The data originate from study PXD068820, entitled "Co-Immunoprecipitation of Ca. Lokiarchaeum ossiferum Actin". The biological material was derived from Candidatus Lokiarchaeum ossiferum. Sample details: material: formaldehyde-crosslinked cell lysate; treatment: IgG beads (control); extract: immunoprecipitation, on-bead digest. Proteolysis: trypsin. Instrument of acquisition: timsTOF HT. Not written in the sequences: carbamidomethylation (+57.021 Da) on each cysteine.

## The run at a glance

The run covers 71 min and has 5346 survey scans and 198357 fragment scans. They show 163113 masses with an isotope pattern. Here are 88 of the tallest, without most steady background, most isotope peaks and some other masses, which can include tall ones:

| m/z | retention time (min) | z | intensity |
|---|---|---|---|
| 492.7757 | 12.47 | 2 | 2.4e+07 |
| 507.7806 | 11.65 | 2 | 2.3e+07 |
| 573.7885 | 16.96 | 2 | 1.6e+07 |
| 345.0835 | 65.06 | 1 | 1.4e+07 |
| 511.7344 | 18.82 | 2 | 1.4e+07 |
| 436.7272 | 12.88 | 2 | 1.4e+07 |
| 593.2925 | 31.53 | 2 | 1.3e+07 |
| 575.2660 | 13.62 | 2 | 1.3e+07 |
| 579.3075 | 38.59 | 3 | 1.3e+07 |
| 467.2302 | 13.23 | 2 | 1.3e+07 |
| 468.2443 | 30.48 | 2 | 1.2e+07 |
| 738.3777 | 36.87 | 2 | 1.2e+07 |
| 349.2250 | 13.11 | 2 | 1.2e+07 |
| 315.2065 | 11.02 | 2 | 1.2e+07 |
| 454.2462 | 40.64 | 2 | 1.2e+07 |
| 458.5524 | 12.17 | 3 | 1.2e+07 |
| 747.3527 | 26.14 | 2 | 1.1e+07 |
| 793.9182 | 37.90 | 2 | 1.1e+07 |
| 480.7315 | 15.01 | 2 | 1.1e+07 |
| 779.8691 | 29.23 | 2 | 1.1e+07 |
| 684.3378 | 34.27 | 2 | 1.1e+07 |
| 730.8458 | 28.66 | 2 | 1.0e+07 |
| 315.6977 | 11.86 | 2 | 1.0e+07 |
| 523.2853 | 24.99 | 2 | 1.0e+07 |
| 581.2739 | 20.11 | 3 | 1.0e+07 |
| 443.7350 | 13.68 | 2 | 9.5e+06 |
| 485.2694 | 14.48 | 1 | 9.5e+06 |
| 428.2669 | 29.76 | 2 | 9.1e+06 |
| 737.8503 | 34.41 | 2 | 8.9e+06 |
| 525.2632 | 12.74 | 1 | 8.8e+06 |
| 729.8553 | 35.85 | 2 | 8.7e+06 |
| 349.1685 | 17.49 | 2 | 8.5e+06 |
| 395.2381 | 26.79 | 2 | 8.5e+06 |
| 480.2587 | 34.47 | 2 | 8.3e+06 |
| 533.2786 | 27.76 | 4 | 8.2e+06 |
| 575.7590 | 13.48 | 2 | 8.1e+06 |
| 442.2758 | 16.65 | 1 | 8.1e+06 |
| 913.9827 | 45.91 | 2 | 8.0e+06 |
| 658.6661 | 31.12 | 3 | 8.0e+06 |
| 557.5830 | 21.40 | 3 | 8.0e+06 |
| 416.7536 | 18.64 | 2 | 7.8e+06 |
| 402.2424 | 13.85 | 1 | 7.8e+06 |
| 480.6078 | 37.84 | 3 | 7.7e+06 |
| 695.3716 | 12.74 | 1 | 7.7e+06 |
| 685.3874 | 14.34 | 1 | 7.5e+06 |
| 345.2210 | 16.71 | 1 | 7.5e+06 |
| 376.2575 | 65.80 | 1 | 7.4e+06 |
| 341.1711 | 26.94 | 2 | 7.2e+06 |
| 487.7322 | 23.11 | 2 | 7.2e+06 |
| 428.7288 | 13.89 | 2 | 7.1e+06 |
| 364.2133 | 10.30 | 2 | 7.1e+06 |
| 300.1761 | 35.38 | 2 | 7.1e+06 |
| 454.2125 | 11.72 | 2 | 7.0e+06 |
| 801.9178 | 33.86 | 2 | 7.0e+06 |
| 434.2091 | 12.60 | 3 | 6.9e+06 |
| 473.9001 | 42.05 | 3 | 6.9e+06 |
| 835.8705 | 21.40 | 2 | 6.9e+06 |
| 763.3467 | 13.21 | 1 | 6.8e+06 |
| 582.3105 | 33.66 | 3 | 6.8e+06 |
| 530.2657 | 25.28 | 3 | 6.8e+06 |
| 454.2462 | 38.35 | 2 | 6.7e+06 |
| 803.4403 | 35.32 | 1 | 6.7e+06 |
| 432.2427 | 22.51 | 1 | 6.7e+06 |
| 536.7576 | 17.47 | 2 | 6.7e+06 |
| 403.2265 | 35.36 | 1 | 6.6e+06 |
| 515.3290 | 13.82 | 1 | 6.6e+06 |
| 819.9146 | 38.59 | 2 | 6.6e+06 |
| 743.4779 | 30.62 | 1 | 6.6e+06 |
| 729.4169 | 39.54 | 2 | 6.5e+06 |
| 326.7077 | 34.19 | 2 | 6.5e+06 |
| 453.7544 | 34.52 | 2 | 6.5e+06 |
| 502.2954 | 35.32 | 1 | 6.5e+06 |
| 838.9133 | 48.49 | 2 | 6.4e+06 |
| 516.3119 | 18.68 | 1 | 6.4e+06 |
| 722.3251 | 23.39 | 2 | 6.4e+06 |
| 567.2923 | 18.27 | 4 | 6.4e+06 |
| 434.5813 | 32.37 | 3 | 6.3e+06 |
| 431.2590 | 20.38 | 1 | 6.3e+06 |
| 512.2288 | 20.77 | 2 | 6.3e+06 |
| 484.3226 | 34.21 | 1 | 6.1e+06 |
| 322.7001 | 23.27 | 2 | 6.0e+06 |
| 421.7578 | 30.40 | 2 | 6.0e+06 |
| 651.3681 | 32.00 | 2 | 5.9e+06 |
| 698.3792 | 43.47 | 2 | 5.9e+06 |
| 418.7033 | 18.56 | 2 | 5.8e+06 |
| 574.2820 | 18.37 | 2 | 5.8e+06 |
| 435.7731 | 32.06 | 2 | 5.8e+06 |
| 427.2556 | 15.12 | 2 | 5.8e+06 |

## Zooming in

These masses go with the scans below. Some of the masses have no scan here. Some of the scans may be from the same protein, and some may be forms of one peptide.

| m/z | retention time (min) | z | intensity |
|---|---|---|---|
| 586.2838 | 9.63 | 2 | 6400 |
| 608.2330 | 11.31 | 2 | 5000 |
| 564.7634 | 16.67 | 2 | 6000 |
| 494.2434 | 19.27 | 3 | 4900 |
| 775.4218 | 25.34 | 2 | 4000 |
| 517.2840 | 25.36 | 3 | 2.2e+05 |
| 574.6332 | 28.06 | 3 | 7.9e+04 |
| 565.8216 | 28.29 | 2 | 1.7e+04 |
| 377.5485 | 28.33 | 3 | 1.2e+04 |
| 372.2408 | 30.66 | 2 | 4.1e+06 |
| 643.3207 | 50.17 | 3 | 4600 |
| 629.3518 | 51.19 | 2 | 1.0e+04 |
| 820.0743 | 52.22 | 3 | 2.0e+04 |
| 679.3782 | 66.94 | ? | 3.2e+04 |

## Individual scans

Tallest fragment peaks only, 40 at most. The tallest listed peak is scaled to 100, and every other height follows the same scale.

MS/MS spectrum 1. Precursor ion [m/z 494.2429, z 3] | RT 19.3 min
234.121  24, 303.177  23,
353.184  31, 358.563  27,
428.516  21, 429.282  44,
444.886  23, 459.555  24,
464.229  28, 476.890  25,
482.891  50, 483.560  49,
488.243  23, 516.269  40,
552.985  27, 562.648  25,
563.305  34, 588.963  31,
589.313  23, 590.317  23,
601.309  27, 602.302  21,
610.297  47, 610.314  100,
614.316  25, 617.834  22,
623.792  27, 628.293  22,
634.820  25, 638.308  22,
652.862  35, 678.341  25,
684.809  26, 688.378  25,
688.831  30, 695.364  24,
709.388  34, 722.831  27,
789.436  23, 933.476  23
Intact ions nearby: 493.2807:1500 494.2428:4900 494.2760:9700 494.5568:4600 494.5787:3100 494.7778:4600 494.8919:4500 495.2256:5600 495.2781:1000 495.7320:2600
Proposed peptides:
  NFSTVGYHGENKK (tentative)
From: Uncharacterized protein (NEF87_003441, A0ABY6HUF2), if the peptide is right
Fragment annotation:
234.121  24 [a2], 303.177  23 [unassigned],
353.184  31 [unassigned], 358.563  27 [unassigned],
428.516  21 [unassigned], 429.282  44 [unassigned],
444.886  23 [unassigned], 459.555  24 [unassigned],
464.229  28 [unassigned], 476.890  25 [unassigned],
482.891  50 [unassigned], 483.560  49 [unassigned],
488.243  23 [p-H2O+++], 516.269  40 [y9++],
552.985  27 [unassigned], 562.648  25 [unassigned],
563.305  34 [unassigned], 588.963  31 [unassigned],
589.313  23 [unassigned], 590.317  23 [unassigned],
601.309  27 [y11-H2O++], 602.302  21 [unassigned],
610.297  47 [unassigned], 610.314  100 [y11++],
614.316  25 [unassigned], 617.834  22 [unassigned],
623.792  27 [unassigned], 628.293  22 [unassigned],
634.820  25 [unassigned], 638.308  22 [unassigned],
652.862  35 [unassigned], 678.341  25 [unassigned],
684.809  26 [unassigned], 688.378  25 [unassigned],
688.831  30 [unassigned], 695.364  24 [unassigned],
709.388  34 [unassigned], 722.831  27 [unassigned],
789.436  23 [unassigned], 933.476  23 [unassigned]

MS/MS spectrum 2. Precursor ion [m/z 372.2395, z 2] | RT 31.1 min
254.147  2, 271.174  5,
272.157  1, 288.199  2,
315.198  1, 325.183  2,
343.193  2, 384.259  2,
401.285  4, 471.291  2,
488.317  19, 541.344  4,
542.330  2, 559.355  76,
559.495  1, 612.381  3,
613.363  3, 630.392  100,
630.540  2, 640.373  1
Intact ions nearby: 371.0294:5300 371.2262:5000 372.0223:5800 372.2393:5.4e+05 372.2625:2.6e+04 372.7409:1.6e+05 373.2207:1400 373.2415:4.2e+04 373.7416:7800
Proposed peptides:
  LAAEVLK (tentative)
From: Large ribosomal subunit protein eL19 (rpl19e, A0ABY6HUR9), if the peptide is right
Fragment annotation:
254.147  2 [unassigned], 271.174  5 [y5-H2O++],
272.157  1 [unassigned], 288.199  2 [unassigned],
315.198  1 [unassigned], 325.183  2 [unassigned],
343.193  2 [unassigned], 384.259  2 [unassigned],
401.285  4 [unassigned], 471.291  2 [y4-NH3],
488.317  19 [y4], 541.344  4 [y5-H2O],
542.330  2 [unassigned], 559.355  76 [y5],
559.495  1 [unassigned], 612.381  3 [y6-H2O],
613.363  3 [y6-NH3], 630.392  100 [y6],
630.540  2 [unassigned], 640.373  1 [unassigned]

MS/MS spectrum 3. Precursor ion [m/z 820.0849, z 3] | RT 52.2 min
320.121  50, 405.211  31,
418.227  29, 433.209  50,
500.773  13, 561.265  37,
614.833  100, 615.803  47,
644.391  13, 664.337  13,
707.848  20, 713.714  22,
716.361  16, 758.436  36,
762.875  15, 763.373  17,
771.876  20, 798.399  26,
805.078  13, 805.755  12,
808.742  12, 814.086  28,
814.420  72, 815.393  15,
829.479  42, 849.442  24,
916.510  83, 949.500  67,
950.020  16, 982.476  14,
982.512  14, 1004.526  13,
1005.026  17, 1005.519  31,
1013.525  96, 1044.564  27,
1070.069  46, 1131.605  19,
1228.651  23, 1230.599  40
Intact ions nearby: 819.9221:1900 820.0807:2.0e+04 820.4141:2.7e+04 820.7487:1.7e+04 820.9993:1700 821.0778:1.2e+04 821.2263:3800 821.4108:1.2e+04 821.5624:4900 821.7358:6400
Proposed peptides: unknown

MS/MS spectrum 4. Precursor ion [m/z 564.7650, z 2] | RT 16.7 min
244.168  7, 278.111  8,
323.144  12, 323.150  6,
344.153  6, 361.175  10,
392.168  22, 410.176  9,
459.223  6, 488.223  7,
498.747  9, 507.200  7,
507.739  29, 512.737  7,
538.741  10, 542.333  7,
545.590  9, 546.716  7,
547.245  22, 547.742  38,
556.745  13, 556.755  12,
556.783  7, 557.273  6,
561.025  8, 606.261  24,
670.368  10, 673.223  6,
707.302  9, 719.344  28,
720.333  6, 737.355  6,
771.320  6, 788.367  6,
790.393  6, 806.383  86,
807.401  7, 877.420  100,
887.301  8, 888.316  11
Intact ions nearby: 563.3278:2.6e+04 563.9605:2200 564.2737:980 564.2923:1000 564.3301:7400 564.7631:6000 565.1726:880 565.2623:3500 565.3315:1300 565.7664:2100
Proposed peptides:
  NHASIVDGCR (confident)
From: 8-amino-7-oxononanoate synthase (NEF87_001471, A0ABY6HP34)
Fragment annotation:
244.168  7 [unassigned], 278.111  8 [unassigned],
323.144  12 [b3], 323.150  6 [unassigned],
344.153  6 [unassigned], 361.175  10 [unassigned],
392.168  22 [y3], 410.176  9 [b4],
459.223  6 [unassigned], 488.223  7 [unassigned],
498.747  9 [unassigned], 507.200  7 [y4],
507.739  29 [y9++], 512.737  7 [unassigned],
538.741  10 [unassigned], 542.333  7 [unassigned],
545.590  9 [unassigned], 546.716  7 [unassigned],
547.245  22 [unassigned], 547.742  38 [unassigned],
556.745  13 [unassigned], 556.755  12 [unassigned],
556.783  7 [unassigned], 557.273  6 [unassigned],
561.025  8 [unassigned], 606.261  24 [y5],
670.368  10 [unassigned], 673.223  6 [unassigned],
707.302  9 [unassigned], 719.344  28 [y6],
720.333  6 [b7-NH3], 737.355  6 [b7],
771.320  6 [unassigned], 788.367  6 [y7-H2O],
790.393  6 [unassigned], 806.383  86 [y7],
807.401  7 [unassigned], 877.420  100 [y8],
887.301  8 [unassigned], 888.316  11 [unassigned]

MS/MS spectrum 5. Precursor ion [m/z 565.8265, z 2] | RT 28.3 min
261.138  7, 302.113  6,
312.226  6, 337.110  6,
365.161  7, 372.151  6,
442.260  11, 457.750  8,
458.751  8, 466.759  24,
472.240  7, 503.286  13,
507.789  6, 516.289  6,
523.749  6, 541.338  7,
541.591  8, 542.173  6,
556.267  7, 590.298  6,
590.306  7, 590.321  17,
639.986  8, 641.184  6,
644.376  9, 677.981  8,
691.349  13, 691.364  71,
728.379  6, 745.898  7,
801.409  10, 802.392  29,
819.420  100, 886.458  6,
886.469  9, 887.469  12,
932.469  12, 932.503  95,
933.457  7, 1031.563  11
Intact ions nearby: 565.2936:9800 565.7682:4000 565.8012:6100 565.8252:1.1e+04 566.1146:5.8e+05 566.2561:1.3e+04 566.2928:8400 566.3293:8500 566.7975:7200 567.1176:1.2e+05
Proposed peptides:
  VVIQTSEINK (confident)
From: Chromosome partition protein Smc (NEF87_002810, A0ABY6HSP0)
Fragment annotation:
261.138  7 [unassigned], 302.113  6 [unassigned],
312.226  6 [b3], 337.110  6 [unassigned],
365.161  7 [unassigned], 372.151  6 [unassigned],
442.260  11 [unassigned], 457.750  8 [y8-H2O++],
458.751  8 [unassigned], 466.759  24 [y8++],
472.240  7 [unassigned], 503.286  13 [y4],
507.789  6 [unassigned], 516.289  6 [y9++],
523.749  6 [unassigned], 541.338  7 [b5],
541.591  8 [unassigned], 542.173  6 [unassigned],
556.267  7 [unassigned], 590.298  6 [unassigned],
590.306  7 [unassigned], 590.321  17 [y5],
639.986  8 [unassigned], 641.184  6 [unassigned],
644.376  9 [unassigned], 677.981  8 [unassigned],
691.349  13 [unassigned], 691.364  71 [y6],
728.379  6 [unassigned], 745.898  7 [unassigned],
801.409  10 [y7-H2O], 802.392  29 [y7-NH3],
819.420  100 [y7], 886.458  6 [unassigned],
886.469  9 [unassigned], 887.469  12 [unassigned],
932.469  12 [unassigned], 932.503  95 [y8],
933.457  7 [unassigned], 1031.563  11 [y9]

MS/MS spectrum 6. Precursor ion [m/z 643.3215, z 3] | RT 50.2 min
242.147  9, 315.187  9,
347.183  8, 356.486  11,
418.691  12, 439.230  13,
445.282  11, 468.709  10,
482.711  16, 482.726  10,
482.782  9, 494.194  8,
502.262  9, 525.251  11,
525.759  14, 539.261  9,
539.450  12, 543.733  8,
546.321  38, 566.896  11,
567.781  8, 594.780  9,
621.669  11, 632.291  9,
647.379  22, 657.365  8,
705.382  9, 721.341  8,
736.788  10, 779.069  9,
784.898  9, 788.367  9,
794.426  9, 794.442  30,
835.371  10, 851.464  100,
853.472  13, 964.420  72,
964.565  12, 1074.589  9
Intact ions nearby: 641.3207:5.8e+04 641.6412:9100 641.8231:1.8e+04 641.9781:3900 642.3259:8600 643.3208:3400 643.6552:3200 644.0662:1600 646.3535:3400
Proposed peptides:
  MFRDGLDELGFTTIQGK (fairly confident)
From: 8-amino-7-oxononanoate synthase (NEF87_001471, A0ABY6HP34)
Fragment annotation:
242.147  9 [unassigned], 315.187  9 [y6-H2O++],
347.183  8 [unassigned], 356.486  11 [unassigned],
418.691  12 [unassigned], 439.230  13 [unassigned],
445.282  11 [y4], 468.709  10 [unassigned],
482.711  16 [b8++], 482.726  10 [unassigned],
482.782  9 [y9++], 494.194  8 [unassigned],
502.262  9 [unassigned], 525.251  11 [unassigned],
525.759  14 [unassigned], 539.261  9 [b9++],
539.450  12 [unassigned], 543.733  8 [unassigned],
546.321  38 [y5], 566.896  11 [unassigned],
567.781  8 [unassigned], 594.780  9 [unassigned],
621.669  11 [unassigned], 632.291  9 [b11-H2O++],
647.379  22 [y6], 657.365  8 [unassigned],
705.382  9 [unassigned], 721.341  8 [unassigned],
736.788  10 [unassigned], 779.069  9 [unassigned],
784.898  9 [unassigned], 788.367  9 [unassigned],
794.426  9 [unassigned], 794.442  30 [y7],
835.371  10 [b7], 851.464  100 [y8],
853.472  13 [unassigned], 964.420  72 [b8],
964.565  12 [y9], 1074.589  9 [unassigned]

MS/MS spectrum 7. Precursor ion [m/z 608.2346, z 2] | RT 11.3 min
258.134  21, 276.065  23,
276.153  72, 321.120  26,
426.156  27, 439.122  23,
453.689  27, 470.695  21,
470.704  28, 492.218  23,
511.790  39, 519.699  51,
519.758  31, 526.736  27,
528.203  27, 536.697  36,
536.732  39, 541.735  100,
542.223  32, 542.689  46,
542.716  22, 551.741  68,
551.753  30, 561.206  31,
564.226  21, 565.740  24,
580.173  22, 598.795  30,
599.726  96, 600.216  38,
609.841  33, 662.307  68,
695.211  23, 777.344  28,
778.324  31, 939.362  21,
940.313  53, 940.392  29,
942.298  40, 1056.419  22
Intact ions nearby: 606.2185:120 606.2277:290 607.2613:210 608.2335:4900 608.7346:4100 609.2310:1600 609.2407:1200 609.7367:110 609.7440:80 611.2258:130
Proposed peptides:
  CDYDDRDEK (confident)
From: threonine--tRNA ligase (NEF87_001418, A0ABY6HNP2)
Fragment annotation:
258.134  21 [unassigned], 276.065  23 [b2],
276.153  72 [y2], 321.120  26 [unassigned],
426.156  27 [unassigned], 439.122  23 [b3],
453.689  27 [unassigned], 470.695  21 [unassigned],
470.704  28 [y7++], 492.218  23 [unassigned],
511.790  39 [unassigned], 519.699  51 [y8-NH3++],
519.758  31 [unassigned], 526.736  27 [unassigned],
528.203  27 [unassigned], 536.697  36 [unassigned],
536.732  39 [unassigned], 541.735  100 [unassigned],
542.223  32 [unassigned], 542.689  46 [unassigned],
542.716  22 [unassigned], 551.741  68 [unassigned],
551.753  30 [unassigned], 561.206  31 [unassigned],
564.226  21 [unassigned], 565.740  24 [unassigned],
580.173  22 [unassigned], 598.795  30 [unassigned],
599.726  96 [p-NH3++], 600.216  38 [unassigned],
609.841  33 [unassigned], 662.307  68 [y5],
695.211  23 [unassigned], 777.344  28 [y6],
778.324  31 [unassigned], 939.362  21 [unassigned],
940.313  53 [b7], 940.392  29 [y7],
942.298  40 [unassigned], 1056.419  22 [unassigned]

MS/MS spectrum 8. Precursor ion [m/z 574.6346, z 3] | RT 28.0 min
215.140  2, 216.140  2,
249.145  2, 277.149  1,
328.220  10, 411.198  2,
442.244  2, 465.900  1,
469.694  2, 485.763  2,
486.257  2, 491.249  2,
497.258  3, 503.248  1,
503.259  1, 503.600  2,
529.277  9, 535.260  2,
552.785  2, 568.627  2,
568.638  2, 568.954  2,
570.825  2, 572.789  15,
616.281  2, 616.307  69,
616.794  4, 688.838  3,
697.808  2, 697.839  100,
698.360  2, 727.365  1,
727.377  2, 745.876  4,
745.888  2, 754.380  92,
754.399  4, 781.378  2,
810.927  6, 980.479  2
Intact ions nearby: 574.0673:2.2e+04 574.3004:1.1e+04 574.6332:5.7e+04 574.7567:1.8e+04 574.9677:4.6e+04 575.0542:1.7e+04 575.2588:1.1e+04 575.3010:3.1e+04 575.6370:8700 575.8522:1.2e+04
Proposed peptides: unassigned

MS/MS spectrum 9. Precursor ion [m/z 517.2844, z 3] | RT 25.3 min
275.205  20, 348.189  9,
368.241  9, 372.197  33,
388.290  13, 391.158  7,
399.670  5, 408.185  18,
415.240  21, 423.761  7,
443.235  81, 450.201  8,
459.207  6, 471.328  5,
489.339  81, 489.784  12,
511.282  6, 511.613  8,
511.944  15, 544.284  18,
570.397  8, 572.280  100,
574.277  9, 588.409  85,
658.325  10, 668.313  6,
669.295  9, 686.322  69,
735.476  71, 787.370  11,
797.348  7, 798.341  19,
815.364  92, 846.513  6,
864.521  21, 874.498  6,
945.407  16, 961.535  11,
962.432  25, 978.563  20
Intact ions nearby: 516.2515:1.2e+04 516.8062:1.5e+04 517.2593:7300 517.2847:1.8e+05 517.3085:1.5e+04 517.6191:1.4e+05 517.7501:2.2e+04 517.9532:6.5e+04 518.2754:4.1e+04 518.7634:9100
Proposed peptides:
  RTNAENEFVTIKK (confident)
From: Keratin, type II cytoskeletal 1 (KRT1, P04264, Homo sapiens) (or a close relative), a common contaminant
Fragment annotation:
275.205  20 [y2], 348.189  9 [internal FVT],
368.241  9 [y6++], 372.197  33 [b3],
388.290  13 [y3], 391.158  7 [internal NEF],
399.670  5 [b7-NH3++], 408.185  18 [b7++],
415.240  21 [a4], 423.761  7 [y7-H2O++],
443.235  81 [b4], 450.201  8 [unassigned],
459.207  6 [unassigned], 471.328  5 [y4-H2O],
489.339  81 [y4], 489.784  12 [y8++],
511.282  6 [p-H2O+++], 511.613  8 [p-NH3+++],
511.944  15 [unassigned], 544.284  18 [a5],
570.397  8 [y5-H2O], 572.280  100 [b5],
574.277  9 [unassigned], 588.409  85 [y5],
658.325  10 [a6], 668.313  6 [b6-H2O],
669.295  9 [b6-NH3], 686.322  69 [b6],
735.476  71 [y6], 787.370  11 [a7],
797.348  7 [b7-H2O], 798.341  19 [b7-NH3],
815.364  92 [b7], 846.513  6 [y7-H2O],
864.521  21 [y7], 874.498  6 [unassigned],
945.407  16 [b8-NH3], 961.535  11 [y8-NH3],
962.432  25 [b8], 978.563  20 [y8]

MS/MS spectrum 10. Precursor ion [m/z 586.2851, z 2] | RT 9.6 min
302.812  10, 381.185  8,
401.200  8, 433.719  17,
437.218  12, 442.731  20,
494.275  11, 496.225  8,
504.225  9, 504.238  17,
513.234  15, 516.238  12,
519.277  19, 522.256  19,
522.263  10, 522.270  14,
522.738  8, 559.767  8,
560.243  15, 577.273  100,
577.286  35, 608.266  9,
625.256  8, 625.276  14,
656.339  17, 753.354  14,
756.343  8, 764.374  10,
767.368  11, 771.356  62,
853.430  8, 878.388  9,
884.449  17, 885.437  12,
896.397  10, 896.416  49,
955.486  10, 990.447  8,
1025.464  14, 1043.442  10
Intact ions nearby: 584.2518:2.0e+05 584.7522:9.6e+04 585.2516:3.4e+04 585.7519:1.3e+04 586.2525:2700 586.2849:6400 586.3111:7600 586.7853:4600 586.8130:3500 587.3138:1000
Proposed peptides:
  ESAIDHKDEK (confident)
From: Chromosome partition protein Smc (NEF87_002810, A0ABY6HSP0)
Fragment annotation:
302.812  10 [unassigned], 381.185  8 [unassigned],
401.200  8 [b4], 433.719  17 [y7-H2O++],
437.218  12 [internal AIDH], 442.731  20 [y7++],
494.275  11 [internal IDHK], 496.225  8 [unassigned],
504.225  9 [b9-H2O++], 504.238  17 [unassigned],
513.234  15 [b9++], 516.238  12 [b5],
519.277  19 [y4], 522.256  19 [unassigned],
522.263  10 [unassigned], 522.270  14 [unassigned],
522.738  8 [unassigned], 559.767  8 [unassigned],
560.243  15 [unassigned], 577.273  100 [p-H2O++],
577.286  35 [unassigned], 608.266  9 [unassigned],
625.256  8 [unassigned], 625.276  14 [unassigned],
656.339  17 [y5], 753.354  14 [y6-H2O],
756.343  8 [unassigned], 764.374  10 [unassigned],
767.368  11 [unassigned], 771.356  62 [y6],
853.430  8 [unassigned], 878.388  9 [b8-H2O],
884.449  17 [y7], 885.437  12 [unassigned],
896.397  10 [unassigned], 896.416  49 [b8],
955.486  10 [y8], 990.447  8 [unassigned],
1025.464  14 [b9], 1043.442  10 [unassigned]

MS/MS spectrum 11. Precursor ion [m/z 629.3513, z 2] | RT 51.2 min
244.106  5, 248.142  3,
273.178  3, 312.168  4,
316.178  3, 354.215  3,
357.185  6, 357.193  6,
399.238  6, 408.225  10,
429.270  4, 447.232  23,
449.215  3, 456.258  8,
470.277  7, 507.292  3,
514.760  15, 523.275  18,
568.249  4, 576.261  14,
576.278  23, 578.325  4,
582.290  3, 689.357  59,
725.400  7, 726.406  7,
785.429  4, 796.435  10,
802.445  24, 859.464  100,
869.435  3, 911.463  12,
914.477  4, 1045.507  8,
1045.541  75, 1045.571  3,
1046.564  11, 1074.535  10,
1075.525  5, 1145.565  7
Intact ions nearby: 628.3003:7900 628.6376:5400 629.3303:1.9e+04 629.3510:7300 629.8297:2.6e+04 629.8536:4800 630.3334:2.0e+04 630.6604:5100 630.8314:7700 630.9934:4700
Proposed peptides:
  VIWGLLESNAR (confident)
From: threonine--tRNA ligase (NEF87_001418, A0ABY6HNP2)
Fragment annotation:
244.106  5 [internal WG], 248.142  3 [unassigned],
273.178  3 [unassigned], 312.168  4 [unassigned],
316.178  3 [unassigned], 354.215  3 [unassigned],
357.185  6 [unassigned], 357.193  6 [internal IWG],
399.238  6 [b3], 408.225  10 [unassigned],
429.270  4 [unassigned], 447.232  23 [y4],
449.215  3 [unassigned], 456.258  8 [b4],
470.277  7 [internal IWGL], 507.292  3 [unassigned],
514.760  15 [y9-NH3++], 523.275  18 [y9++],
568.249  4 [unassigned], 576.261  14 [unassigned],
576.278  23 [y5], 578.325  4 [unassigned],
582.290  3 [unassigned], 689.357  59 [y6],
725.400  7 [unassigned], 726.406  7 [unassigned],
785.429  4 [y7-NH3], 796.435  10 [unassigned],
802.445  24 [y7], 859.464  100 [y8],
869.435  3 [unassigned], 911.463  12 [unassigned],
914.477  4 [unassigned], 1045.507  8 [unassigned],
1045.541  75 [y9], 1045.571  3 [unassigned],
1046.564  11 [unassigned], 1074.535  10 [unassigned],
1075.525  5 [unassigned], 1145.565  7 [unassigned]

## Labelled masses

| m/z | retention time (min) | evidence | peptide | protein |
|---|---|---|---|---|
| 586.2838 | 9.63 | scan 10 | ESAIDHKDEK | Chromosome partition protein Smc (A0ABY6HSP0) |
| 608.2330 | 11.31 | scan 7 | CDYDDRDEK | threonine--tRNA ligase (A0ABY6HNP2) |
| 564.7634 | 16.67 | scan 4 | NHASIVDGCR | 8-amino-7-oxononanoate synthase (A0ABY6HP34) |
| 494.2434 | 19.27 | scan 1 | NFSTVGYHGENKK (uncertain) | Uncharacterized protein (A0ABY6HUF2), if the peptide is right |
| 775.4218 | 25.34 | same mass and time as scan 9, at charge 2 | RTNAENEFVTIKK | KRT1 of Homo sapiens (or a close relative), a contaminant |
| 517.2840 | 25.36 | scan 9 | RTNAENEFVTIKK | KRT1 of Homo sapiens (or a close relative), a contaminant |
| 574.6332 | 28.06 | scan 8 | unknown | - |
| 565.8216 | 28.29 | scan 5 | VVIQTSEINK | Chromosome partition protein Smc (A0ABY6HSP0) |
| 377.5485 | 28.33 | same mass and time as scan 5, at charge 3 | VVIQTSEINK | Chromosome partition protein Smc (A0ABY6HSP0) |
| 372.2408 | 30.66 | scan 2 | LAAEVLK (only a guess) | rpl19e, if the peptide is right |
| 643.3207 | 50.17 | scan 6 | MFRDGLDELGFTTIQGK | 8-amino-7-oxononanoate synthase (A0ABY6HP34) |
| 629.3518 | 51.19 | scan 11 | VIWGLLESNAR | threonine--tRNA ligase (A0ABY6HNP2) |
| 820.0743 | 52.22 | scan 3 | unknown | - |
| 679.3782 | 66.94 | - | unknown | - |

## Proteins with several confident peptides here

- Scans 4 and 6: 2 peptides of 8-amino-7-oxononanoate synthase (NEF87_001471, A0ABY6HP34). These scans cover residues 154-163 and 324-340 of its 415 residues.
- Scans 5 and 10: 2 peptides of Chromosome partition protein Smc (NEF87_002810, A0ABY6HSP0). These scans cover residues 25-34 and 261-270 of its 443 residues.
- Scans 7 and 11: 2 peptides of threonine--tRNA ligase (NEF87_001418, A0ABY6HNP2). These scans cover residues 536-546 and 591-599 of its 686 residues.